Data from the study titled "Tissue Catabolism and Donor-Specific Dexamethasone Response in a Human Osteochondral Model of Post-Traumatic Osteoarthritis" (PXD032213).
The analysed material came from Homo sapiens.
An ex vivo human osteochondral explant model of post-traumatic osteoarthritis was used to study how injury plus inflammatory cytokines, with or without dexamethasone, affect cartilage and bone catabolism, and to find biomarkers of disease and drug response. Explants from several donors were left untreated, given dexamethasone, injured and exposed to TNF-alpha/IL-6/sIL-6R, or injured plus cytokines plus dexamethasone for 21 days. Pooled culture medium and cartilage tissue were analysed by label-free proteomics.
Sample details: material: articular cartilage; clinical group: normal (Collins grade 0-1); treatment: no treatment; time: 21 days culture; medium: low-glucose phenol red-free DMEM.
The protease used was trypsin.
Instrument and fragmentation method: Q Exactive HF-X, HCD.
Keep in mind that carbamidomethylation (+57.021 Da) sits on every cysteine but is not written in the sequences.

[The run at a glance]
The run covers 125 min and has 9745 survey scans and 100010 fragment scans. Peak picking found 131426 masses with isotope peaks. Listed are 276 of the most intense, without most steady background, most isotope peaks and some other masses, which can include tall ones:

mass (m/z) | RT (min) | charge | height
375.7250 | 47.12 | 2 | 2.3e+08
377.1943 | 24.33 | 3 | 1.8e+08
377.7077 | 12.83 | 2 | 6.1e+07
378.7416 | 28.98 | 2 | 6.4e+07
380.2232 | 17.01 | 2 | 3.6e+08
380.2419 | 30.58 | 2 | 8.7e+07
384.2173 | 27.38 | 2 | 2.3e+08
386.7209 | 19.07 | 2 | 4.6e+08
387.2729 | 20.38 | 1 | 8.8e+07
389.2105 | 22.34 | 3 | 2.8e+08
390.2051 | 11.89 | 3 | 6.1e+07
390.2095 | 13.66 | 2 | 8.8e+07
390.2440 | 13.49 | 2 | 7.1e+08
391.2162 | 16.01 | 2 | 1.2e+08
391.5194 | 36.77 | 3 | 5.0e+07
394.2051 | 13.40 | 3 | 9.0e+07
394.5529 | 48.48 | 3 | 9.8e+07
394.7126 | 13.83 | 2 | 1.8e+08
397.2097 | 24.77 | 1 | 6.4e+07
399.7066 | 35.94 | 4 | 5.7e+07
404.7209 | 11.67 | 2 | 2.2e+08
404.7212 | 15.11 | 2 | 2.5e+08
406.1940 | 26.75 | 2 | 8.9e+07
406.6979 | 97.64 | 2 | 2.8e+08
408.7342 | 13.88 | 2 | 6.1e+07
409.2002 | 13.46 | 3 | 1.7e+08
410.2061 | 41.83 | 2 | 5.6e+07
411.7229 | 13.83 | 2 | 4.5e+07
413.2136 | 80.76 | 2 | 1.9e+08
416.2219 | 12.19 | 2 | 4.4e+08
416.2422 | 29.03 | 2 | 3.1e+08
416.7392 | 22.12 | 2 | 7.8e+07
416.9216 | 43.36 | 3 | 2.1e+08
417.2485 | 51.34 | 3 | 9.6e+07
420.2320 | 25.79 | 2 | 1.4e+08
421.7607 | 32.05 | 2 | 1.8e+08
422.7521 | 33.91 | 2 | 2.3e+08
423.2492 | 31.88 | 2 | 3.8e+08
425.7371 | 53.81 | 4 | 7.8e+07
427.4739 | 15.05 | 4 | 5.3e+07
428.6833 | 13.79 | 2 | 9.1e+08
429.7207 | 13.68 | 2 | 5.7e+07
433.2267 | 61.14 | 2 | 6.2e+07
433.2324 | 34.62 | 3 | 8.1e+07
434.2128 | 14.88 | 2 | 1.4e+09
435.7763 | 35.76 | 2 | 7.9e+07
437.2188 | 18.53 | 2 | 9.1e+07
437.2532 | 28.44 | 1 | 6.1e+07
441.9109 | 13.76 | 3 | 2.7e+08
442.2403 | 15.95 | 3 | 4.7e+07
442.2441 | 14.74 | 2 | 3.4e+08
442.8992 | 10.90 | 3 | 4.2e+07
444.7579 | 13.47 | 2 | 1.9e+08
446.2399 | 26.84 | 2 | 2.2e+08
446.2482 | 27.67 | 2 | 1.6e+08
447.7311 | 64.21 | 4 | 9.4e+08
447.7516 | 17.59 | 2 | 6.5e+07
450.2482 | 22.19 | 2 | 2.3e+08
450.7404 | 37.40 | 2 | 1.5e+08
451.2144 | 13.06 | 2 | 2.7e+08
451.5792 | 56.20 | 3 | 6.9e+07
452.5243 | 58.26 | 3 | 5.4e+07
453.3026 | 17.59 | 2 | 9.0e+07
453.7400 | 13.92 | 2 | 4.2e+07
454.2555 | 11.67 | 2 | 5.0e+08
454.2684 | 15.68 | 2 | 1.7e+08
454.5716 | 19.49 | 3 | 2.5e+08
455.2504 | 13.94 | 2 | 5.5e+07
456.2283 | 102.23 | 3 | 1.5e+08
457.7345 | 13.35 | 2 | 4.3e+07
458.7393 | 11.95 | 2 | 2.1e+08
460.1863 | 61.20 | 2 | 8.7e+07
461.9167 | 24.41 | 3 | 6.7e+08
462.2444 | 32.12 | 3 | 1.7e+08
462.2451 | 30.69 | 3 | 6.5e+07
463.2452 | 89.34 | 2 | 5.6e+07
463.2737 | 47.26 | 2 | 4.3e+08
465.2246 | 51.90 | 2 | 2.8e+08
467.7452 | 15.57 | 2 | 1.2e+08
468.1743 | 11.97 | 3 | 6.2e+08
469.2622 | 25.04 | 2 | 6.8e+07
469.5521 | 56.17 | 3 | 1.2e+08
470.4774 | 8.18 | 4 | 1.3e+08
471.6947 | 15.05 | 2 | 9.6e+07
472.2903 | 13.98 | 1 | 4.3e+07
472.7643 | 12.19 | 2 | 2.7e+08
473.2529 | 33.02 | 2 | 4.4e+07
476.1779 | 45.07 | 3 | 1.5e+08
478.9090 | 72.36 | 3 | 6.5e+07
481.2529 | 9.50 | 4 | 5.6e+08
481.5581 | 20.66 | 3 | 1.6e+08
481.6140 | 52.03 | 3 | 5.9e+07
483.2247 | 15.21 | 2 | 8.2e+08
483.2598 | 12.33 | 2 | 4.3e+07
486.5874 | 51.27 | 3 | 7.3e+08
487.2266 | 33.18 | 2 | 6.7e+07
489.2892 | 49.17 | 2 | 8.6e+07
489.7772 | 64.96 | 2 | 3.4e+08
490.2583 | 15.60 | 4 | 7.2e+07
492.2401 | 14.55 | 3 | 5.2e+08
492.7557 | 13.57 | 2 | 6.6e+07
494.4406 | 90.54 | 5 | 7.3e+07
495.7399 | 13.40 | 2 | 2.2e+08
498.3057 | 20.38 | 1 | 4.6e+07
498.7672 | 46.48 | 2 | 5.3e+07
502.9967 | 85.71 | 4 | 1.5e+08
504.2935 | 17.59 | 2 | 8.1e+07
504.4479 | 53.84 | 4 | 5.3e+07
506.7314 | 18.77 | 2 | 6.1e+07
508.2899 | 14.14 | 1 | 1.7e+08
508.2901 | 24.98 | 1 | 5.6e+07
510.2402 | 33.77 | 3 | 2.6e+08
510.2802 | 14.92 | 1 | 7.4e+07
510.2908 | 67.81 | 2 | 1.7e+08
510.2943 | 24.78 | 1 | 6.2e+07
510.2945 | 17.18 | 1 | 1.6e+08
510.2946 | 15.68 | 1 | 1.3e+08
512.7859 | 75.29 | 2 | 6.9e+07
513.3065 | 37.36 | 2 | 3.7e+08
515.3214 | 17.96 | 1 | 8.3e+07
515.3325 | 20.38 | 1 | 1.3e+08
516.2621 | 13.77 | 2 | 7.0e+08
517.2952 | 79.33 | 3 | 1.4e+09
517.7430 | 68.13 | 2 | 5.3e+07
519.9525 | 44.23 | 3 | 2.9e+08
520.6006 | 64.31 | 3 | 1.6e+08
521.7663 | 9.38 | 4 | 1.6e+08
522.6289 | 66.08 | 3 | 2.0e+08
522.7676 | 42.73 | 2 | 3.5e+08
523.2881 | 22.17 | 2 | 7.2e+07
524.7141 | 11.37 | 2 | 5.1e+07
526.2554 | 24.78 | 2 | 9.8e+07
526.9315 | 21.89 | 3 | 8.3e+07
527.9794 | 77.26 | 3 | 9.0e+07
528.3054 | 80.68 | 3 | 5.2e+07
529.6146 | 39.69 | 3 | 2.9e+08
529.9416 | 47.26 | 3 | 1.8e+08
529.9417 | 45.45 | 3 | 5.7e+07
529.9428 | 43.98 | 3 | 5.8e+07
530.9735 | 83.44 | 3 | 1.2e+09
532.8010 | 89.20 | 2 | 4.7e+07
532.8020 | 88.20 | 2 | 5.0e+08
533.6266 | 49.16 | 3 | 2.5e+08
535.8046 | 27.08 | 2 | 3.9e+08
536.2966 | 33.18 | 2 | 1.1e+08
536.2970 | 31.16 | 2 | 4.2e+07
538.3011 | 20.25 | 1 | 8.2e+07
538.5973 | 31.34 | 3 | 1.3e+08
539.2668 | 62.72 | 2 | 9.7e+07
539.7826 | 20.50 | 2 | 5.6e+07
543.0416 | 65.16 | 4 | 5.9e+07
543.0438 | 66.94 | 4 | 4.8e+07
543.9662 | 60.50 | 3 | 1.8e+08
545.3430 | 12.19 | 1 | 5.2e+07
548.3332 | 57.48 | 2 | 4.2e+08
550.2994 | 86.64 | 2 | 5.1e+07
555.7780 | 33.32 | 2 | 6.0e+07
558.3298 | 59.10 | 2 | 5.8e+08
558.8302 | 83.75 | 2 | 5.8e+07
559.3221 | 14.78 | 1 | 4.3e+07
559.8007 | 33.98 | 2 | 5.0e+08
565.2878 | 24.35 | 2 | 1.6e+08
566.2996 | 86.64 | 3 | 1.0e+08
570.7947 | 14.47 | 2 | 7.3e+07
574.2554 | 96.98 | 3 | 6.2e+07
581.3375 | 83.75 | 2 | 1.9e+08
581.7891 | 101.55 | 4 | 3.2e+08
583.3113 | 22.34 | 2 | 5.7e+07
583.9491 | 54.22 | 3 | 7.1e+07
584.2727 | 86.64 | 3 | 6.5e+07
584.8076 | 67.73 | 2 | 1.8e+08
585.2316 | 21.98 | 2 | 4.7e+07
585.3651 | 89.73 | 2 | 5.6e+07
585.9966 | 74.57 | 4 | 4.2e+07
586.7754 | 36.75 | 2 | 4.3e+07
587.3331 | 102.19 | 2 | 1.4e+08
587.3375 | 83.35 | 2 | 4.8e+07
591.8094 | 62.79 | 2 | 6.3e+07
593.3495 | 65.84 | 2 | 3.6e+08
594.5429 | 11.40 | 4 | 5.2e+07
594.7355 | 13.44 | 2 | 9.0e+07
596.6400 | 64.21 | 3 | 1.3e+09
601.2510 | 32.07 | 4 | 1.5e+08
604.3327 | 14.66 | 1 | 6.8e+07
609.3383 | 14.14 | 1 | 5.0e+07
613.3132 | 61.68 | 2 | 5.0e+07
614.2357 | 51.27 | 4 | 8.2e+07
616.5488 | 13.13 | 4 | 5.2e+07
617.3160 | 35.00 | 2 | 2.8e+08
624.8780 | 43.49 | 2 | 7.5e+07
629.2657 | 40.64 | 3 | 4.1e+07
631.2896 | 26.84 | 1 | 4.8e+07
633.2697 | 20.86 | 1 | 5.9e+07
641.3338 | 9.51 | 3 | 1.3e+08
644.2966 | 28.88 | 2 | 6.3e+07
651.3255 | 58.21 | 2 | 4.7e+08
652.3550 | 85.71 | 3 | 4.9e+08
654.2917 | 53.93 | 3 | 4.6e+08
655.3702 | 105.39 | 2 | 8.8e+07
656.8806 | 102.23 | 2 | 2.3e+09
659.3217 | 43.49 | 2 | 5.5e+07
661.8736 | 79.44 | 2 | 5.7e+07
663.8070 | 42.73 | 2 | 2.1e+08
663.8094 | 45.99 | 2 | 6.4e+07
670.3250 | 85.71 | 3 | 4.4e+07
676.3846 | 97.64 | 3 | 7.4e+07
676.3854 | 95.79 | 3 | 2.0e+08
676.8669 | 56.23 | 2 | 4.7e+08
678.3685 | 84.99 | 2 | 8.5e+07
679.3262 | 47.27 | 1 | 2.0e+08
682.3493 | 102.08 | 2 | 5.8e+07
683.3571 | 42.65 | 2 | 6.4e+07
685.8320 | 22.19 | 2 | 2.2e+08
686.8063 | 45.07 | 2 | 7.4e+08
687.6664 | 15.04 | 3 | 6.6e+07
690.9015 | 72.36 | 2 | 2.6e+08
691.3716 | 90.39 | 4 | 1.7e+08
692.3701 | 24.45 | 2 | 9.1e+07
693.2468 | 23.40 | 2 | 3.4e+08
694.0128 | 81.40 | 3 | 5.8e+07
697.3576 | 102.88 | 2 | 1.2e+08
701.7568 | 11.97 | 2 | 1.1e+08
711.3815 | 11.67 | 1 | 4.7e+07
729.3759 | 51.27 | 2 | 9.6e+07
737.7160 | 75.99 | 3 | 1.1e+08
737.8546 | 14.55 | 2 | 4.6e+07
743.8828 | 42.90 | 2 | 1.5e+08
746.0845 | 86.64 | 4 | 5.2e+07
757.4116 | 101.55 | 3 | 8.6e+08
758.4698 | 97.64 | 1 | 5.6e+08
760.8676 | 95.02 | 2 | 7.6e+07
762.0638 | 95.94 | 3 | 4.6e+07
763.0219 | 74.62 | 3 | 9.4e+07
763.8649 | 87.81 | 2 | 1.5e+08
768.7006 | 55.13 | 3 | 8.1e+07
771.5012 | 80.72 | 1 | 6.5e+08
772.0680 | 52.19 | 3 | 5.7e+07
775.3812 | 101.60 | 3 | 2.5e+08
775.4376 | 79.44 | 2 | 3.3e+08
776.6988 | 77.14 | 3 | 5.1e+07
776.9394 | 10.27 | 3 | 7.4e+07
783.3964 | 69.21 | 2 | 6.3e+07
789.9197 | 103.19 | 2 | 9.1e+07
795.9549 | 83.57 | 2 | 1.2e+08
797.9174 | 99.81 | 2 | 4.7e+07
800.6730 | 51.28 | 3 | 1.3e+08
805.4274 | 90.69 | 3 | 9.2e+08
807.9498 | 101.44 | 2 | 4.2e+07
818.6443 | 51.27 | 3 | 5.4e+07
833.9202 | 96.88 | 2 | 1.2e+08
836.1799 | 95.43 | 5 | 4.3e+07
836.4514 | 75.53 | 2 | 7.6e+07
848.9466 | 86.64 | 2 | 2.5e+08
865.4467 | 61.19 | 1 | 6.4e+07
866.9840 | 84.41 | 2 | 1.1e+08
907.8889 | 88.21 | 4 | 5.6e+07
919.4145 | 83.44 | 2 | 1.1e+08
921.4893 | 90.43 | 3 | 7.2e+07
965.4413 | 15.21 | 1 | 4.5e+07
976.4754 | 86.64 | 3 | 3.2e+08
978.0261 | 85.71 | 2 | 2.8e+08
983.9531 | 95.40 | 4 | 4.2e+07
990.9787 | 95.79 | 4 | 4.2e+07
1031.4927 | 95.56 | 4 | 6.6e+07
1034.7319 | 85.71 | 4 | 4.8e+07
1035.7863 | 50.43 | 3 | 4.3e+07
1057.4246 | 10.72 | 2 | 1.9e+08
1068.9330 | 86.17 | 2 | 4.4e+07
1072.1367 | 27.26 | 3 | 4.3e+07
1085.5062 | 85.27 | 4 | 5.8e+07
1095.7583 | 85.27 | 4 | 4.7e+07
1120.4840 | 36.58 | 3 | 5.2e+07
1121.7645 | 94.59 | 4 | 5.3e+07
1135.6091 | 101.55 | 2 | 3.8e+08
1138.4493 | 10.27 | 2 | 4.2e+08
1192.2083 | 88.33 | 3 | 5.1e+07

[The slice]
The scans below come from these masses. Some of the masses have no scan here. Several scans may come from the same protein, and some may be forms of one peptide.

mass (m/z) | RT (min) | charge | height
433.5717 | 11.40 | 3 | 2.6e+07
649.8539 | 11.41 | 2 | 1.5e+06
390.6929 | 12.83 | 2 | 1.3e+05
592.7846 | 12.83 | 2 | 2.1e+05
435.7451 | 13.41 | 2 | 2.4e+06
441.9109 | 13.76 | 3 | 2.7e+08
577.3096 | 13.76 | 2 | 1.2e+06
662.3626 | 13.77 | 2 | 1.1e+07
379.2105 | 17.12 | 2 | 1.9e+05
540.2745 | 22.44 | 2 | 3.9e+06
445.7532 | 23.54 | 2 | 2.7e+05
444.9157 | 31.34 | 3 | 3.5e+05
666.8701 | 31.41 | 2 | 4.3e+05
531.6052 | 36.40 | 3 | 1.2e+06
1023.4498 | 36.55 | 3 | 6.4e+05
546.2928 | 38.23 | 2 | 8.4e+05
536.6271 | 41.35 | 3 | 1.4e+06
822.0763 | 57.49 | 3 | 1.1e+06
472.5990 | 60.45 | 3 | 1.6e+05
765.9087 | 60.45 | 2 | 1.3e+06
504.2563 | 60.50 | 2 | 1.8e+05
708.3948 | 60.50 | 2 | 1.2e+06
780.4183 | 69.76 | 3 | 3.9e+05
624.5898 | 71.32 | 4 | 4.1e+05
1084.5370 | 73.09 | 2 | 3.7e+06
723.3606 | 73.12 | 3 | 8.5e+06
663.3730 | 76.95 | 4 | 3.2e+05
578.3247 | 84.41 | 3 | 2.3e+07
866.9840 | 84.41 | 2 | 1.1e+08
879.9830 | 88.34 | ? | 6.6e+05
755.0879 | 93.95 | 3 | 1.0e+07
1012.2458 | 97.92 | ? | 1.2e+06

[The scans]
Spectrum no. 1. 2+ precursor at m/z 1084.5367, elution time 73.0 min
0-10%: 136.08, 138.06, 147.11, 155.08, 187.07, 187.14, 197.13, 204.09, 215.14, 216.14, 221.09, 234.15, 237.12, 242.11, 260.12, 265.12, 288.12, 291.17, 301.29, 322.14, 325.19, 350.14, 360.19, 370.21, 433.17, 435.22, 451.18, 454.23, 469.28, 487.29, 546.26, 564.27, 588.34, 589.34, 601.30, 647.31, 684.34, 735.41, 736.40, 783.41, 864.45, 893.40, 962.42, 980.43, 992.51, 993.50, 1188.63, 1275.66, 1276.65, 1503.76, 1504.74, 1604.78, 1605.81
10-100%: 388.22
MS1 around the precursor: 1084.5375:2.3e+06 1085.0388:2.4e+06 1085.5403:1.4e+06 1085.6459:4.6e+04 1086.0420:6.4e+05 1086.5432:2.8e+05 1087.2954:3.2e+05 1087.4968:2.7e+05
Likeliest peptide: ITYGETGGNSPVQEFTVPGSK
How sure: 99%
Matched peaks: immonium Y (136.08) | y1 (147.11) | internal PG (155.08) | internal GE (187.07) | a2 (187.14) | b2-H2O (197.13) | b2 (215.14) | y2-H2O (216.14) | internal YG (221.09) | y2 (234.15) | internal TY-CO (237.12) | internal PGS (242.11) | internal TY (265.12) | internal GET (288.12) | y3 (291.17) | internal TYG (322.14) | internal PVQ (325.19) | internal YGE (350.14) | b3-H2O (360.19) | y4-H2O (370.21) | y4 (388.22) | b4 (435.22) | internal TYGE (451.18) | internal PVQE (454.23) | y5-H2O (469.28) | y5 (487.29) | b5-H2O (546.26) | b5 (564.27) | y6 (588.34) | internal PVQEF (601.30) | b6-H2O (647.31) | y7 (735.41) | y8 (864.45) | b9 (893.40) | b10-H2O (962.42) | b10 (980.43) | y9 (992.51) | y11 (1188.63) | y12 (1275.66) | y15 (1503.76) | y16 (1604.78)

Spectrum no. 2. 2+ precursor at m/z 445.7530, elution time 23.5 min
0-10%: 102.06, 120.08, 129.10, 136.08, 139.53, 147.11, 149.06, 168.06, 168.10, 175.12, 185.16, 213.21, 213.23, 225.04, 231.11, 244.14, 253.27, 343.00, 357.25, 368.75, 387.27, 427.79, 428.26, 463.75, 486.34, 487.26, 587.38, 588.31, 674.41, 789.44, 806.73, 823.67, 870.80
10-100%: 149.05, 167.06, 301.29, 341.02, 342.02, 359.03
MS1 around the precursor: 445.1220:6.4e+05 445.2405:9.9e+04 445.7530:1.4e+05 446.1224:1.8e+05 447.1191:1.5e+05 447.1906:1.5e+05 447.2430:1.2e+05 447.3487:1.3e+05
Likeliest peptide: TDSTVLVR
How sure: 90%
Matched peaks: y1 (175.12) | y3 (387.27) | y4 (486.34) | y5 (587.38) | y6 (674.41) | y7 (789.44)

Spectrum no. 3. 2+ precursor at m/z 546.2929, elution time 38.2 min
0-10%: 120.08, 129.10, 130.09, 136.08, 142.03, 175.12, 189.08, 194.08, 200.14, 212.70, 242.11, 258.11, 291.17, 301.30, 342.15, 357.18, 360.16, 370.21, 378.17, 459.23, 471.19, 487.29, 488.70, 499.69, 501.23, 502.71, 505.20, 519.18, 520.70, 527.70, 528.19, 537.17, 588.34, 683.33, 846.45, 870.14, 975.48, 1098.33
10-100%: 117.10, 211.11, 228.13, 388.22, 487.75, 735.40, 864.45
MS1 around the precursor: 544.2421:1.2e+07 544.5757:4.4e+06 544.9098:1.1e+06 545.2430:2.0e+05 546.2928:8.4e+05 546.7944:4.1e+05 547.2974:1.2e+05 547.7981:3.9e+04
Against scan 1, this peptide measures about 1076.49 Da lighter. Shared peaks include scan 1's y3, y4, y5, y6, y7 and y8.
Likeliest peptide: VQEFTVPGSK
How sure: 99%
Matched peaks: immonium F (120.08) | y1-H2O (129.10) | y1-NH3 (130.09) | a2 (200.14) | b2-NH3 (211.11) | b2 (228.13) | internal PGS (242.11) | internal QE (258.11) | y3 (291.17) | b3 (357.18) | internal EFT-H2O (360.16) | y4-H2O (370.21) | internal EFT (378.17) | y4 (388.22) | y5 (487.29) | y9-H2O 2+ (487.75) | y6 (588.34) | y7 (735.40) | y8 (864.45) | y9-NH3 (975.48)

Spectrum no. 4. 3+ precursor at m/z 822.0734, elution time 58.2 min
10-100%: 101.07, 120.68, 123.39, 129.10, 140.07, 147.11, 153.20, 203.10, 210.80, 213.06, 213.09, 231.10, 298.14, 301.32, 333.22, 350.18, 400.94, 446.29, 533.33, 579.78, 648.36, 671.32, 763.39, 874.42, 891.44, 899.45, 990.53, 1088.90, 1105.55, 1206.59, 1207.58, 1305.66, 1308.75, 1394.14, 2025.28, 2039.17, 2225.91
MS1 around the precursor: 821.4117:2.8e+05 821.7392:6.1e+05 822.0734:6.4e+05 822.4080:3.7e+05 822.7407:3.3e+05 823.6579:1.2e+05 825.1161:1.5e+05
Likeliest peptide: TEIDKPSQMQVTDVQDN(deam)SISVK selected as M+1
How sure: 90%
Matched peaks: immonium Q (101.07) | y1-H2O (129.10) | y1 (147.11) | a2 (203.10) | b2-H2O (213.09) | b2 (231.10) | y3 (333.22) | y4 (446.29) | y5 (533.33) | b10 2+ (579.78) | y6 (648.36) | b12-NH3 2+ (671.32) | y7 (763.39) | y8-NH3 (874.42) | y8 (891.44) | b8 (899.45) | y9 (990.53) | y10 (1105.55) | y11 (1206.59) | y12 (1305.66)

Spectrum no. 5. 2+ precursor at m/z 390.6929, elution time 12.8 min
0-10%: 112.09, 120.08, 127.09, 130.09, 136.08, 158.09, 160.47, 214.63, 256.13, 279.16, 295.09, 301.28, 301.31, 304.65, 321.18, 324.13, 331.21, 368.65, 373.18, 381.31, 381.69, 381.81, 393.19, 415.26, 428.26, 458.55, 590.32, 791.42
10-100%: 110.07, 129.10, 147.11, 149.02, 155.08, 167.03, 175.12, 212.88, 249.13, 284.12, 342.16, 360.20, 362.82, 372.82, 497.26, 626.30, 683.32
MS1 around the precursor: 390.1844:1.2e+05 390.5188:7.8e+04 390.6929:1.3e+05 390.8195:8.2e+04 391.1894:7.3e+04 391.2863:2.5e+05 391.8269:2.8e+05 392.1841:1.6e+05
Likeliest peptide: PGEHGQR
How sure: 98%
Matched peaks: immonium H (110.07) | immonium R-NH3 (112.09) | a2 (127.09) | b2 (155.08) | y1-NH3 (158.09) | y1 (175.12) | y4 2+ (249.13) | a3 (256.13) | b3 (284.12) | y5-H2O 2+ (304.65) | internal GEH (324.13) | y6 2+ (342.16) | y3 (360.20) | p-H2O 2+ (381.69) | y4 (497.26) | y5 (626.30) | y6 (683.32)

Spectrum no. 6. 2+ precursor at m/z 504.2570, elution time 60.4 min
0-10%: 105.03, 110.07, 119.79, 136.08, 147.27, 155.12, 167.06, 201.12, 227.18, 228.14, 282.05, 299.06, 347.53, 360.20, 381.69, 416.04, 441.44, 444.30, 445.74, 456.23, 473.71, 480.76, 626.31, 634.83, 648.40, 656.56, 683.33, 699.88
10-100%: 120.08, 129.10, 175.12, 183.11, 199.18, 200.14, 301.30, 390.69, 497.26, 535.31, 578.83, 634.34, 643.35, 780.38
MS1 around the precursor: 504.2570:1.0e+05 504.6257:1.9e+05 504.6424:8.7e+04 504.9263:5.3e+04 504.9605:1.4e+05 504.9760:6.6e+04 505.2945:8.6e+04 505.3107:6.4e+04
Relative to scan 5, the neutral mass is about 227.13 Da heavier. The peaks in common include scan 5's y1, y3, y4, y5 and y6.
Likeliest peptide: NLPGEHGQR
How sure: 99%
Matched peaks: immonium H (110.07) | y1 (175.12) | a2 (200.14) | b2 (228.14) | y3 (360.20) | y7-H2O 2+ (381.69) | y7 2+ (390.69) | y4 (497.26) | y5 (626.31) | y6 (683.33) | y7 (780.38)

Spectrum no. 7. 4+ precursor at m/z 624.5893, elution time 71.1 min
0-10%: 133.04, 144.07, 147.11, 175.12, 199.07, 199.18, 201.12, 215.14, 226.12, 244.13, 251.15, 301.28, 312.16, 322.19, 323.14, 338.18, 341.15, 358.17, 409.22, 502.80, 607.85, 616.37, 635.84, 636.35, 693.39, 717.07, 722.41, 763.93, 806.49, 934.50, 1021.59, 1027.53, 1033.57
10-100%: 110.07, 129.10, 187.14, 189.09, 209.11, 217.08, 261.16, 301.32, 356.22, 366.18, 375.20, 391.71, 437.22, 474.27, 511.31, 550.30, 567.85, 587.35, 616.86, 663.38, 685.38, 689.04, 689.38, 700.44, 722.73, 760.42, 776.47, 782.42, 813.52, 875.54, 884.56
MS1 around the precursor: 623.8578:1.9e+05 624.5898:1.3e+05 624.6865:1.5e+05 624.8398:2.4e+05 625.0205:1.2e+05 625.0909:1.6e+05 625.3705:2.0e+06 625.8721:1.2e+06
Likeliest peptide: DTLTSRPAQGVVTTLEN(deam)VSPPRR
How sure: 85%
Other contenders: anything else (prob. 15%)
Matched peaks: y1 (175.12) | a2 (189.09) | b2-H2O (199.07) | b2 (217.08) | b3-H2O (312.16) | y6 2+ (356.22) | y11 2+ (635.84) | y11 2+ 13C (636.35) | y12 2+ (685.38) | y19 3+ (689.04) | y19 3+ 13C (689.38) | y20 3+ (722.73) | y21 3+ (760.42) | b10 (1027.53)

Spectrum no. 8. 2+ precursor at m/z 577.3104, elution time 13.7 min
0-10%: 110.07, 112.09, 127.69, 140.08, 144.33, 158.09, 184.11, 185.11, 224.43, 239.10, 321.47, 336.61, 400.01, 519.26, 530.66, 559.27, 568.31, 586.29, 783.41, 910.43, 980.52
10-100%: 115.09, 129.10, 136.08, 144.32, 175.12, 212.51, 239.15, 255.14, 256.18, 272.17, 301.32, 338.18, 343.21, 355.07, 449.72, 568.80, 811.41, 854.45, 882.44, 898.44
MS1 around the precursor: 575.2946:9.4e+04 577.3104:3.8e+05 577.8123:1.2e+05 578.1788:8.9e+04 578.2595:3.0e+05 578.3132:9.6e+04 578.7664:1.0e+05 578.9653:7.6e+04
Likeliest peptide: VRPSQGGEAPR
How sure: 99%
Matched peaks: immonium R-NH3 (112.09) | y1-NH3 (158.09) | y1 (175.12) | b2-NH3 (239.15) | y2-NH3 (255.14) | b2 (256.18) | y2 (272.17) | y3 (343.21) | y9 2+ (449.72) | y10-NH3 2+ (519.26) | p-H2O 2+ (568.31) | p-NH3 2+ (568.80) | y6 (586.29) | a8 (783.41) | b8 (811.41) | a9 (854.45) | b9 (882.44) | y9 (898.44)

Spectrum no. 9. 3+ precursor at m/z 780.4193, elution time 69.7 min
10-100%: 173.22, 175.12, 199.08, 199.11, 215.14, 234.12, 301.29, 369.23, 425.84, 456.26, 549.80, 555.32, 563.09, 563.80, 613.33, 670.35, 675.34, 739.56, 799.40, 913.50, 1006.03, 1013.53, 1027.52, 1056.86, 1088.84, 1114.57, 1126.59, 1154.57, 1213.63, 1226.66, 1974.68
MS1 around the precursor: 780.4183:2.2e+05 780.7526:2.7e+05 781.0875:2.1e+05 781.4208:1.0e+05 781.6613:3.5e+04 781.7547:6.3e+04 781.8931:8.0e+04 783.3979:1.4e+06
Likeliest peptide: DTLTSRPAQGVVTTLEN(deam)VSPPR
How sure: 90%
Matched peaks: y1 (175.12) | y3 (369.23) | y4 (456.26) | y5 (555.32) | b11 2+ (563.80) | b12 2+ (613.33) | y6 (670.35) | y7 (799.40) | y9 (1013.53) | b10 (1027.52) | y10 (1114.57) | b11 (1126.59) | y11 (1213.63)

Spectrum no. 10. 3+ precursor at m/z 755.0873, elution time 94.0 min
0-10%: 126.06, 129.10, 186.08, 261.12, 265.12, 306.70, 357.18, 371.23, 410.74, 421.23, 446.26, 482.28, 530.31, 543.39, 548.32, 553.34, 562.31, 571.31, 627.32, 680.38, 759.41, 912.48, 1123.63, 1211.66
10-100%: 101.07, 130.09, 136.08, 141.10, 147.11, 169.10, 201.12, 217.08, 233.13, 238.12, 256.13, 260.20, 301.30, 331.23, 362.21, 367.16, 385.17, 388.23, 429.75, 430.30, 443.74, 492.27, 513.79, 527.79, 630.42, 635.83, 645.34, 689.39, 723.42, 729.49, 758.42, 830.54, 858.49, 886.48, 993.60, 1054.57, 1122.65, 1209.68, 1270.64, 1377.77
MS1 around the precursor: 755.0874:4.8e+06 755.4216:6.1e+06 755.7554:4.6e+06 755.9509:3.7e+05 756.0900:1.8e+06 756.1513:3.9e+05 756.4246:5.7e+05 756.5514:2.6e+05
Likeliest peptide: YPLRN(deam)LQPASEYTVSLVAIK
How sure: 99%
Matched peaks: immonium Q (101.07) | y1-H2O (129.10) | y1-NH3 (130.09) | immonium Y (136.08) | internal PA-CO (141.10) | y1 (147.11) | internal PA (169.10) | internal TV (201.12) | internal SE (217.08) | a2 (233.13) | internal PAS-H2O (238.12) | internal PAS (256.13) | y2 (260.20) | b2 (261.12) | internal YT (265.12) | y3 (331.23) | internal N(deam)LQ (357.18) | internal SLVA (371.23) | internal PASE (385.17) | y4 (430.30) | b7 2+ (443.74) | b8 2+ (492.27) | b9 2+ (527.79) | b4 (530.31) | y5 (543.39) | b10 2+ (571.31) | y6 (630.42) | b11 2+ (635.83) | b5 (645.34) | y13-H2O 2+ (680.38) | y13 2+ (689.39) | internal PLRN(deam)LQ (723.42) | y7 (729.49) | b6 (758.42) | y8 (830.54) | a7 (858.49) | b7 (886.48) | y9 (993.60) | b9 (1054.57) | y10 (1122.65) | y11 (1209.68) | b11 (1270.64) | y13 (1377.77)

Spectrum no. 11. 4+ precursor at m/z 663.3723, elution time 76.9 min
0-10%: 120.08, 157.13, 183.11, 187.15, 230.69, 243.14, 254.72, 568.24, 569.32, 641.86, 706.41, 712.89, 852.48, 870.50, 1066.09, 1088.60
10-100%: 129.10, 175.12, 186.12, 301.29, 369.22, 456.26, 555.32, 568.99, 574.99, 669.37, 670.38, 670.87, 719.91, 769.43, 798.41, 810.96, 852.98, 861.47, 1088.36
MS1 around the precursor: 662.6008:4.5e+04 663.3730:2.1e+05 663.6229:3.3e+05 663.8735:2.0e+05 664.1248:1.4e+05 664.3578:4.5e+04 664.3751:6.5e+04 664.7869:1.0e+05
Against scan 9, the neutral mass is about 311.22 Da heavier. The peaks in common include scan 9's y1, y3, y4 and y5.
Likeliest peptide: ALKDTLTSRPAQGVVTTLENVSPPR
How sure: 90%
Matched peaks: a2 (157.13) | y1 (175.12) | internal LE (243.14) | y3 (369.22) | y4 (456.26) | y5 (555.32) | b11-NH3 2+ (569.32) | b12 2+ (641.86) | y6 (669.37) | b13 2+ (670.38) | b14 2+ (719.91) | b15 2+ (769.43) | y7 (798.41) | b16-H2O 2+ (810.96) | b17-H2O 2+ (861.47) | b17 2+ (870.50)

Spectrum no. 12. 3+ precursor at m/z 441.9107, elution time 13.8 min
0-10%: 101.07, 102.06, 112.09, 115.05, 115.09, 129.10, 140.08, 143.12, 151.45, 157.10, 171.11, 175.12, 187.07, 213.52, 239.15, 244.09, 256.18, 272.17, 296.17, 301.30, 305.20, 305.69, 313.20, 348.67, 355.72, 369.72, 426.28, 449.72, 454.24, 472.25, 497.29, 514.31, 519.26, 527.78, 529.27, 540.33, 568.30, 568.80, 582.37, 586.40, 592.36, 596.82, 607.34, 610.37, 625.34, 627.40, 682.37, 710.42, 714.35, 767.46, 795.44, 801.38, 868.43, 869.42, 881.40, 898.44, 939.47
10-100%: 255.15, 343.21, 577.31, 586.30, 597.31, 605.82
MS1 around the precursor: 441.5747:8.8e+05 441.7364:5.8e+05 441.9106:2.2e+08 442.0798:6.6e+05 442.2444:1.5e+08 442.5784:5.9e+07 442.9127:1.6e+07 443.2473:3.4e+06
Relative to scan 8, this peptide measures about 170.10 Da heavier. The two peak together, so the shorter may have broken off the longer in the ion source. The peaks in common include that scan's y1, y2, y3, y6, y9 and y9 2+. Shifted by that mass: that scan's b2 to 426.28 (b4 here).
Likeliest peptide: LGVRPSQGGEAPR
How sure: 99%
Matched peaks: immonium Q (101.07) | immonium E (102.06) | immonium R-NH3 (112.09) | internal GG (115.05) | internal GV-CO (129.10) | a2 (143.12) | internal GV (157.10) | b2 (171.11) | y1 (175.12) | internal GE (187.07) | internal GGE (244.09) | y2-NH3 (255.15) | internal VR (256.18) | y2 (272.17) | internal GVR (313.20) | y3 (343.21) | y7-H2O 2+ (348.67) | b7 2+ (369.72) | b4 (426.28) | y9 2+ (449.72) | y4-H2O (454.24) | y4 (472.25) | y10-NH3 2+ (519.26) | y10 2+ (527.78) | y5 (529.27) | y11-H2O 2+ (568.30) | y11-NH3 2+ (568.80) | y11 2+ (577.31) | a6 (582.37) | y6 (586.30) | b6-H2O (592.36) | y12-H2O 2+ (596.82) | y12-NH3 2+ (597.31) | y12 2+ (605.82) | b6 (610.37) | y7 (714.35) | b8 (795.44) | y8 (801.38) | y9 (898.44)

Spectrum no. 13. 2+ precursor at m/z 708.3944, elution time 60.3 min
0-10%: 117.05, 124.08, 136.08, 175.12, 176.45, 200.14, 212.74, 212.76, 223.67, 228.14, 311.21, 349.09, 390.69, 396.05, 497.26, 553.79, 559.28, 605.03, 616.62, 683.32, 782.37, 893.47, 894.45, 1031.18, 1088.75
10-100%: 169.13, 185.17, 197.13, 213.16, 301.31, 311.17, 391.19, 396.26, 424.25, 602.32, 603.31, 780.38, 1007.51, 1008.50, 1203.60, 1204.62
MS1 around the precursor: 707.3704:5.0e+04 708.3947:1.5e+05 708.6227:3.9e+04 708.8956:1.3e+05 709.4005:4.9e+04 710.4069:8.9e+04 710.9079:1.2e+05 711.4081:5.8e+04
Relative to scan 6, this peptide measures about 408.27 Da heavier. The two peak together, so the shorter may have broken off the longer in the ion source. Shared peaks include that scan's y1, y4, y6, y7 and y7 2+.
Likeliest peptide: VIPVNLPGEHGQR
How sure: 99%
Matched peaks: internal PV-CO (169.13) | y1 (175.12) | a2 (185.17) | internal PV (197.13) | internal NL-CO (200.14) | b2 (213.16) | internal NL (228.14) | internal PVN (311.17) | y7 2+ (390.69) | internal IPVN (424.25) | y4 (497.26) | y10 2+ (553.79) | y11 2+ (602.32) | y6 (683.32) | y7 (780.38) | y8 (893.47) | y9 (1007.51)

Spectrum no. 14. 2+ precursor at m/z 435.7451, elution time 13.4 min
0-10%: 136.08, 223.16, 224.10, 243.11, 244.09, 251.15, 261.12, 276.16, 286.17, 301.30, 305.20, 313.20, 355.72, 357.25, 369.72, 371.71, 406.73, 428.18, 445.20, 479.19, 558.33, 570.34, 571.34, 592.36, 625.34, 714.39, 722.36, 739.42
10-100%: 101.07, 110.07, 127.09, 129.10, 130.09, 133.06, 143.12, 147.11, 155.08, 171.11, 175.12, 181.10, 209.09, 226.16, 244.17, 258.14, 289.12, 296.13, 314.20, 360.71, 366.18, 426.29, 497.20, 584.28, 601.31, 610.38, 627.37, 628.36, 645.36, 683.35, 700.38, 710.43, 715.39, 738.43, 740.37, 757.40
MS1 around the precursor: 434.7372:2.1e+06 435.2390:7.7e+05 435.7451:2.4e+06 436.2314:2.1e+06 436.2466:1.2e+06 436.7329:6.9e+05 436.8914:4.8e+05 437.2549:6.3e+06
Compared with scan 12, the neutral mass is about 453.23 Da lighter. Recurring here: that scan's b2, b4 and b7 2+. Shifted by that mass: scan 12's y6 to 133.06 (y2 here), y7 to 261.12 (y3 here), y9 to 445.20 (y5 here).
Likeliest peptide: LGVRPSQGG
How sure: 99%
Matched peaks: immonium Q (101.07) | y2 (133.06) | a2 (143.12) | b2 (171.11) | y3-H2O (243.11) | y3-NH3 (244.09) | y3 (261.12) | internal GVR (313.20) | b7-H2O 2+ (360.71) | b7 2+ (369.72) | b4 (426.29) | y5-NH3 (428.18) | y5 (445.20) | y6-NH3 (584.28) | b6-H2O (592.36) | y6 (601.31) | y7-NH3 (683.35) | y7 (700.38) | b7 (738.43) | y8-NH3 (740.37) | y8 (757.40)

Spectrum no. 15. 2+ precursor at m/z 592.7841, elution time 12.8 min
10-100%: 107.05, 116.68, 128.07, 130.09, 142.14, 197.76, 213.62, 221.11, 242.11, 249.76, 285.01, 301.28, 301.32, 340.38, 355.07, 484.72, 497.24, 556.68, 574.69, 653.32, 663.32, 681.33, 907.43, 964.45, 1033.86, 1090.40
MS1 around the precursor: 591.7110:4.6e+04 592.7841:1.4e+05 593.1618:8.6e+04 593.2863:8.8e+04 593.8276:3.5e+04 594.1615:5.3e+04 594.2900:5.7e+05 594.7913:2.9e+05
Likeliest peptide: RPGGEPSPEGTT
How sure: 90%
Matched peaks: y2 (221.11) | b5 (497.24) | b7-H2O (663.32) | b7 (681.33) | b9 (907.43) | b10 (964.45)

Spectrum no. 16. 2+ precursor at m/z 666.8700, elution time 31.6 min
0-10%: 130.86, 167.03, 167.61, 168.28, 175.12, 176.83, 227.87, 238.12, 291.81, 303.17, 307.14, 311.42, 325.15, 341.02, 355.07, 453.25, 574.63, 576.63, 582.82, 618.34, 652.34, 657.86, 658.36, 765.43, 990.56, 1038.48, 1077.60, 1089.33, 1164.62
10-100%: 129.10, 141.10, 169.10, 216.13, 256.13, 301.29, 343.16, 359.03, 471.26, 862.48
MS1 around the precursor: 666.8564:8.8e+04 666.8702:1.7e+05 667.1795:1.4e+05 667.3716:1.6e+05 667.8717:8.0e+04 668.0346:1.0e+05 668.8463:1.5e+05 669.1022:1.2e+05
Likeliest peptide: PASSKPISINYR
How sure: 99%
Matched peaks: a2 (141.10) | b2 (169.10) | y1 (175.12) | internal SK (216.13) | b3-H2O (238.12) | b3 (256.13) | internal SSK (303.17) | b4-H2O (325.15) | b4 (343.16) | b5-H2O (453.25) | b5 (471.26) | y10 2+ (582.82) | y11 2+ (618.34) | y5 (652.34) | p-H2O 2+ (657.86) | p-NH3 2+ (658.36) | y6 (765.43) | y7 (862.48) | y8 (990.56) | y9 (1077.60) | y10 (1164.62)

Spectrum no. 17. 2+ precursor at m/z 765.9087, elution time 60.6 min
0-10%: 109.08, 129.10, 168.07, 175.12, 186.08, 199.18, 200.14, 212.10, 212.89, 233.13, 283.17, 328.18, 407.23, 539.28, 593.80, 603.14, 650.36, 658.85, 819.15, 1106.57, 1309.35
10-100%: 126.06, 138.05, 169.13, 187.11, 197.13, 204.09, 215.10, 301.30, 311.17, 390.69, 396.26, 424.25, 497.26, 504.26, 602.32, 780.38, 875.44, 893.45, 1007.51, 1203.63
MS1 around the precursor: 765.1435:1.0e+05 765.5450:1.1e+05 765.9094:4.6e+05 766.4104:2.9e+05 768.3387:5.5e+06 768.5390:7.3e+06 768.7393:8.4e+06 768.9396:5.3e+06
Relative to scan 13, this peptide measures about 115.03 Da heavier. The peaks in common include scan 13's y1, y4, y7, y7 2+, y8, y9 and y11 2+. Moved by the same mass: scan 13's b2 to 328.18 (b3 here).
Likeliest peptide: DVIPVNLPGEHGQR
How sure: 99%
Matched peaks: internal PV-CO (169.13) | y1 (175.12) | a2 (187.11) | internal PV (197.13) | b2 (215.10) | internal PVN (311.17) | b3 (328.18) | y7 2+ (390.69) | b4-H2O (407.23) | internal IPVN (424.25) | y4 (497.26) | y9 2+ (504.26) | y11-NH3 2+ (593.80) | y11 2+ (602.32) | y12-NH3 2+ (650.36) | y12 2+ (658.85) | y7 (780.38) | y8-H2O (875.44) | y8 (893.45) | y9 (1007.51) | y10 (1106.57) | y11 (1203.63)

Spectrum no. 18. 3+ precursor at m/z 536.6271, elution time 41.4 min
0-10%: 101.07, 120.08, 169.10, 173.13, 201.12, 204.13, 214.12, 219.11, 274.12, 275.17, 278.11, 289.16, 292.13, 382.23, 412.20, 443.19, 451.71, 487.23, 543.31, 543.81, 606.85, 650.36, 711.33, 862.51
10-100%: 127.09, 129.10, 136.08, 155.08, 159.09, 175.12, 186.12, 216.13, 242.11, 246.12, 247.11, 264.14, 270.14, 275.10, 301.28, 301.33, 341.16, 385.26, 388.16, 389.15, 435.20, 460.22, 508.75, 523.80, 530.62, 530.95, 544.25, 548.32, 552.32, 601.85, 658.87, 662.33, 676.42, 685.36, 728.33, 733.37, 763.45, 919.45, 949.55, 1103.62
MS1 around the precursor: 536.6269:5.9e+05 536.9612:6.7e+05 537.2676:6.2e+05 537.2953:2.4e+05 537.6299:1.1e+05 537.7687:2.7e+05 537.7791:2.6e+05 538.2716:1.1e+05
Likeliest peptide: QYNVGPSVSKYPLR
How sure: 99%
Matched peaks: a1 (101.07) | internal GP-CO (127.09) | immonium Y (136.08) | internal GP (155.08) | y1 (175.12) | internal NV-CO (186.12) | internal NV (214.12) | internal SK (216.13) | internal GPS (242.11) | a2 (264.14) | b2-H2O (274.12) | b2-NH3 (275.10) | internal YN (278.11) | b2 (292.13) | y6 2+ (382.23) | y3 (385.26) | b3-H2O (388.16) | b3-NH3 (389.15) | b4-H2O (487.23) | y9 2+ (523.80) | p-H2O 3+ (530.62) | p-NH3 3+ (530.95) | y10-H2O 2+ (543.31) | y10-NH3 2+ (543.81) | b5-H2O (544.25) | y4 (548.32) | y10 2+ (552.32) | y11 2+ (601.85) | y12-NH3 2+ (650.36) | y12 2+ (658.87) | y5 (676.42) | b7-H2O (728.33) | y6 (763.45) | y7 (862.51) | y8 (949.55) | y10 (1103.62)

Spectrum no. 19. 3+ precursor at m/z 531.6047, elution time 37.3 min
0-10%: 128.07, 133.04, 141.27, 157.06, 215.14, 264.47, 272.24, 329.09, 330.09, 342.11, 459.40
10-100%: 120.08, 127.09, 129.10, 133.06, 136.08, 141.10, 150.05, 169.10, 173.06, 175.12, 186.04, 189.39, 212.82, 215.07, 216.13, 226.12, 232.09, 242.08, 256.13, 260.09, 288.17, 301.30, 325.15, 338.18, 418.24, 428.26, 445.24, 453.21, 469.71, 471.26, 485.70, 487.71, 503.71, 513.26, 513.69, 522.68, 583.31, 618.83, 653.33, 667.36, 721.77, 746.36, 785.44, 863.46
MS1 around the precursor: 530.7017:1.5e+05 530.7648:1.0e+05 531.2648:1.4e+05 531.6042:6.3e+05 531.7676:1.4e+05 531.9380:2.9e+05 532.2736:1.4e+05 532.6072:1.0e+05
Likeliest peptide: GDSPASSKPISIN(deam)YR
How sure: 99%
Matched peaks: immonium Y (136.08) | b2 (173.06) | y1 (175.12) | a3 (232.09) | b3-H2O (242.08) | internal SPA (256.13) | b3 (260.09) | y2 (338.18) | y12 3+ (445.24) | y3 (453.21) | internal PASSK (471.26) | y10 2+ (583.31) | y11 2+ (618.83) | y5 (653.33) | y12 2+ (667.36) | y7 (863.46)

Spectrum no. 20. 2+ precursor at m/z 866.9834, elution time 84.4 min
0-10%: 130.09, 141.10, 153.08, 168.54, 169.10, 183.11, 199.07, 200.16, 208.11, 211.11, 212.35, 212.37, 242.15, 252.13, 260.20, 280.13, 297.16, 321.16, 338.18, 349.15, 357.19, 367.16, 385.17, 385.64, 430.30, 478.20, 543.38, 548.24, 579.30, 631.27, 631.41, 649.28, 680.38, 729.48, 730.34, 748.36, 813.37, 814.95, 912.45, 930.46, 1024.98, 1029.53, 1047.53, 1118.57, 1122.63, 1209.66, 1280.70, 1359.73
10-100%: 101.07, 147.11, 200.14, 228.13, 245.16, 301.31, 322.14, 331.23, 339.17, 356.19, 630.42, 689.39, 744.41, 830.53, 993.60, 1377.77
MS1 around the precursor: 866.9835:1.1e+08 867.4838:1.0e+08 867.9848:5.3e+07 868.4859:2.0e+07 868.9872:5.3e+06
Compared with scan 10, this peptide measures about 530.29 Da lighter. Shared peaks include scan 10's y6, y7, y8, y9, y10, y11, y13 and y13 2+. Moved by the same mass: scan 10's b6 to 228.13 (b2 here), b7 to 356.19 (b3 here).
Likeliest peptide: NLQPASEYTVSLVAIK
How sure: 99%
Matched peaks: immonium Q (101.07) | y1-NH3 (130.09) | internal PA-CO (141.10) | y1 (147.11) | internal PA (169.10) | a2 (200.14) | b2-NH3 (211.11) | b2 (228.13) | internal LQ (242.15) | y2 (260.20) | internal QPA (297.16) | y3 (331.23) | b3-H2O (338.18) | b3-NH3 (339.17) | b3 (356.19) | internal PASE (385.17) | y4 (430.30) | y5 (543.38) | internal PASEY (548.24) | y6 (630.42) | internal PASEYT (649.28) | y13-H2O 2+ (680.38) | y13 2+ (689.39) | y7 (729.48) | y14-H2O 2+ (744.41) | y8 (830.53) | y9 (993.60) | y10 (1122.63) | y11 (1209.66) | y12 (1280.70) | y13-H2O (1359.73) | y13 (1377.77)

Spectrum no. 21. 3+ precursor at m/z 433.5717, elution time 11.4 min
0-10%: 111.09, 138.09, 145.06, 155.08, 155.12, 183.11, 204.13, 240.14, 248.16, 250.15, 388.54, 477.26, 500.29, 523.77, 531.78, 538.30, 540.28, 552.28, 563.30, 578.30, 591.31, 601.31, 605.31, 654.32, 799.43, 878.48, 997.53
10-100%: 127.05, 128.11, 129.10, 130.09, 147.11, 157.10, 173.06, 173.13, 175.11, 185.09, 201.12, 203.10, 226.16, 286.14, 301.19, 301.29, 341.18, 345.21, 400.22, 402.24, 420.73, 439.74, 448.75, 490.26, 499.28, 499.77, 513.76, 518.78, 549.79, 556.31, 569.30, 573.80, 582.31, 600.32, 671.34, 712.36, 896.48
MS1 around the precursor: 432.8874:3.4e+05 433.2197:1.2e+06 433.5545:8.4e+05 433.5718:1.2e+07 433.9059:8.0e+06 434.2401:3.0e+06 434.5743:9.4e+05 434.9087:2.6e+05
Likeliest peptide: VTTTPKN(deam)GPGPTK
How sure: 99%
Matched peaks: y1-H2O (129.10) | y1-NH3 (130.09) | internal N(deam)G-CO (145.06) | y1 (147.11) | internal GP (155.08) | internal N(deam)G (173.06) | a2 (173.13) | internal TT-CO (175.11) | b2-H2O (183.11) | internal TT-H2O (185.09) | b2 (201.12) | internal TT (203.10) | internal PK (226.16) | y2 (248.16) | y5 2+ (250.15) | internal PKN(deam) (341.18) | y3 (345.21) | y8 2+ (400.22) | y4 (402.24) | y9-H2O 2+ (439.74) | y9 2+ (448.75) | y10-H2O 2+ (490.26) | y10 2+ (499.28) | y6-H2O (538.30) | y11 2+ (549.79) | internal PKN(deam)GPG (552.28) | y6 (556.31) | y12-H2O 2+ (591.31) | y12 2+ (600.32) | y7 (671.34) | y8 (799.43) | y9-H2O (878.48) | y9 (896.48) | y10 (997.53)

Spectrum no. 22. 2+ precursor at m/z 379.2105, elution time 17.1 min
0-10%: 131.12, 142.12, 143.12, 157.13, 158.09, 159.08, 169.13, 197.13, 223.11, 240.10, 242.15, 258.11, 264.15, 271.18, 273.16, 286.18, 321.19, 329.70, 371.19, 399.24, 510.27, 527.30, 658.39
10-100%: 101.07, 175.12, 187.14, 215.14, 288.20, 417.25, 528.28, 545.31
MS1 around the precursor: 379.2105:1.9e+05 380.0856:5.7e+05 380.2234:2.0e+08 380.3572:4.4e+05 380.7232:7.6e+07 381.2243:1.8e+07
Likeliest peptide: no reliable match

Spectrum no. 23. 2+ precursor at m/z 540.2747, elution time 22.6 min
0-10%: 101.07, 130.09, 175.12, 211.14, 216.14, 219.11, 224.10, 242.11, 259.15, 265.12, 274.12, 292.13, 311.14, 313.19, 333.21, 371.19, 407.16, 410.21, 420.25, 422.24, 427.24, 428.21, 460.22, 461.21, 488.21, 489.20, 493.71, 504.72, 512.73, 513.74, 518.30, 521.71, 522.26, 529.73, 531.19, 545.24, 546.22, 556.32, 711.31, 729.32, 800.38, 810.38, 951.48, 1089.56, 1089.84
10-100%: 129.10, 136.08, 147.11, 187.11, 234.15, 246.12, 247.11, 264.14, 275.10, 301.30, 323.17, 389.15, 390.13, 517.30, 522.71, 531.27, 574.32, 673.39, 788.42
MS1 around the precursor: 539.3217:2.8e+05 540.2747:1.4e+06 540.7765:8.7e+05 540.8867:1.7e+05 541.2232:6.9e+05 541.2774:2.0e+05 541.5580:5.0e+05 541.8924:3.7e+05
Likeliest peptide: QYN(deam)VGPSVSK
How sure: 99%
Matched peaks: a1 (101.07) | y1-H2O (129.10) | y1-NH3 (130.09) | immonium Y (136.08) | y1 (147.11) | internal SV (187.11) | y2-H2O (216.14) | internal GPS-H2O (224.10) | y2 (234.15) | internal GPS (242.11) | y5 2+ (259.15) | a2 (264.14) | b2-H2O (274.12) | b2-NH3 (275.10) | b2 (292.13) | y3 (333.21) | internal PSVS (371.19) | b3-H2O (389.15) | b3-NH3 (390.13) | b3 (407.16) | y4 (420.25) | b4-H2O (488.21) | b4-NH3 (489.20) | y5 (517.30) | p-H2O 2+ (531.27) | b5-H2O (545.24) | b5-NH3 (546.22) | y6 (574.32) | y7 (673.39) | b7-H2O (729.32) | y8 (788.42) | y9 (951.48)

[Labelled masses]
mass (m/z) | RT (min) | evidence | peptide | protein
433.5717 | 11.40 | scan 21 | VTTTPKN(deam)GPGPTK | FN1
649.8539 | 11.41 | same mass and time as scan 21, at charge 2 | VTTTPKN(deam)GPGPTK | FN1
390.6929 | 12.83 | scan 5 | PGEHGQR | FN1 (or a close relative)
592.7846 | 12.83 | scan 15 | RPGGEPSPEGTT | FN1
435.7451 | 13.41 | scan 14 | LGVRPSQGG | FN1
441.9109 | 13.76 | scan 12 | LGVRPSQGGEAPR | FN1
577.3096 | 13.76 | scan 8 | VRPSQGGEAPR | FN1
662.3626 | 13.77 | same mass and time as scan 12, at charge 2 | LGVRPSQGGEAPR | FN1
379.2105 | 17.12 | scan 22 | unknown | -
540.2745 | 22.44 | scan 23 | QYN(deam)VGPSVSK | FN1
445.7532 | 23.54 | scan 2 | TDSTVLVR | FN1
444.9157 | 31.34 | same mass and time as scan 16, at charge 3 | PASSKPISINYR | FN1
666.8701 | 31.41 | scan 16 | PASSKPISINYR | FN1
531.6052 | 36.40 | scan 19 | GDSPASSKPISIN(deam)YR | FN1
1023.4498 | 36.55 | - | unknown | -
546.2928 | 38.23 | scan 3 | VQEFTVPGSK | FN1
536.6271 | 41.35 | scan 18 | QYNVGPSVSKYPLR | FN1
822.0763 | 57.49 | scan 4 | TEIDKPSQMQVTDVQDN(deam)SISVK selected as M+1 | FN1
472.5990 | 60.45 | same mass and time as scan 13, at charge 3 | VIPVNLPGEHGQR | FN1
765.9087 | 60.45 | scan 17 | DVIPVNLPGEHGQR | FN1
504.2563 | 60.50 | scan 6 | NLPGEHGQR | FN1
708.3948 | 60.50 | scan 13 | VIPVNLPGEHGQR | FN1
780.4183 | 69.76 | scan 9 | DTLTSRPAQGVVTTLEN(deam)VSPPR | FN1
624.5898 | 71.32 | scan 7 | DTLTSRPAQGVVTTLEN(deam)VSPPRR | FN1
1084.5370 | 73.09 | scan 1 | ITYGETGGNSPVQEFTVPGSK | FN1
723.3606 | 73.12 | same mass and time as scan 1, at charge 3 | ITYGETGGNSPVQEFTVPGSK | FN1
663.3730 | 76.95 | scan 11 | ALKDTLTSRPAQGVVTTLENVSPPR | FN1
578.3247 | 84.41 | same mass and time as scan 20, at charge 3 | NLQPASEYTVSLVAIK | FN1
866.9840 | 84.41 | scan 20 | NLQPASEYTVSLVAIK | FN1
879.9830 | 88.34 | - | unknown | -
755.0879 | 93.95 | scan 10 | YPLRN(deam)LQPASEYTVSLVAIK | FN1
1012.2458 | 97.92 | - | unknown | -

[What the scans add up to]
- Scans 1, 2, 3, 4, 5, 6, 7, 8, 9, 10, 11, 12, 13, 14, 15, 16, 17, 18, 19, 20, 21 and 23: 22 peptides of Fibronectin (FN1, P02751). These scans cover residues 940-953, 1009-1016, 1041-1070, 1117-1129, 1571-1591, 1616-1652, 1665-1677, 1885-1910 and 2426-2437 of its 2477 residues. 1 of the peptides could also come from a close relative.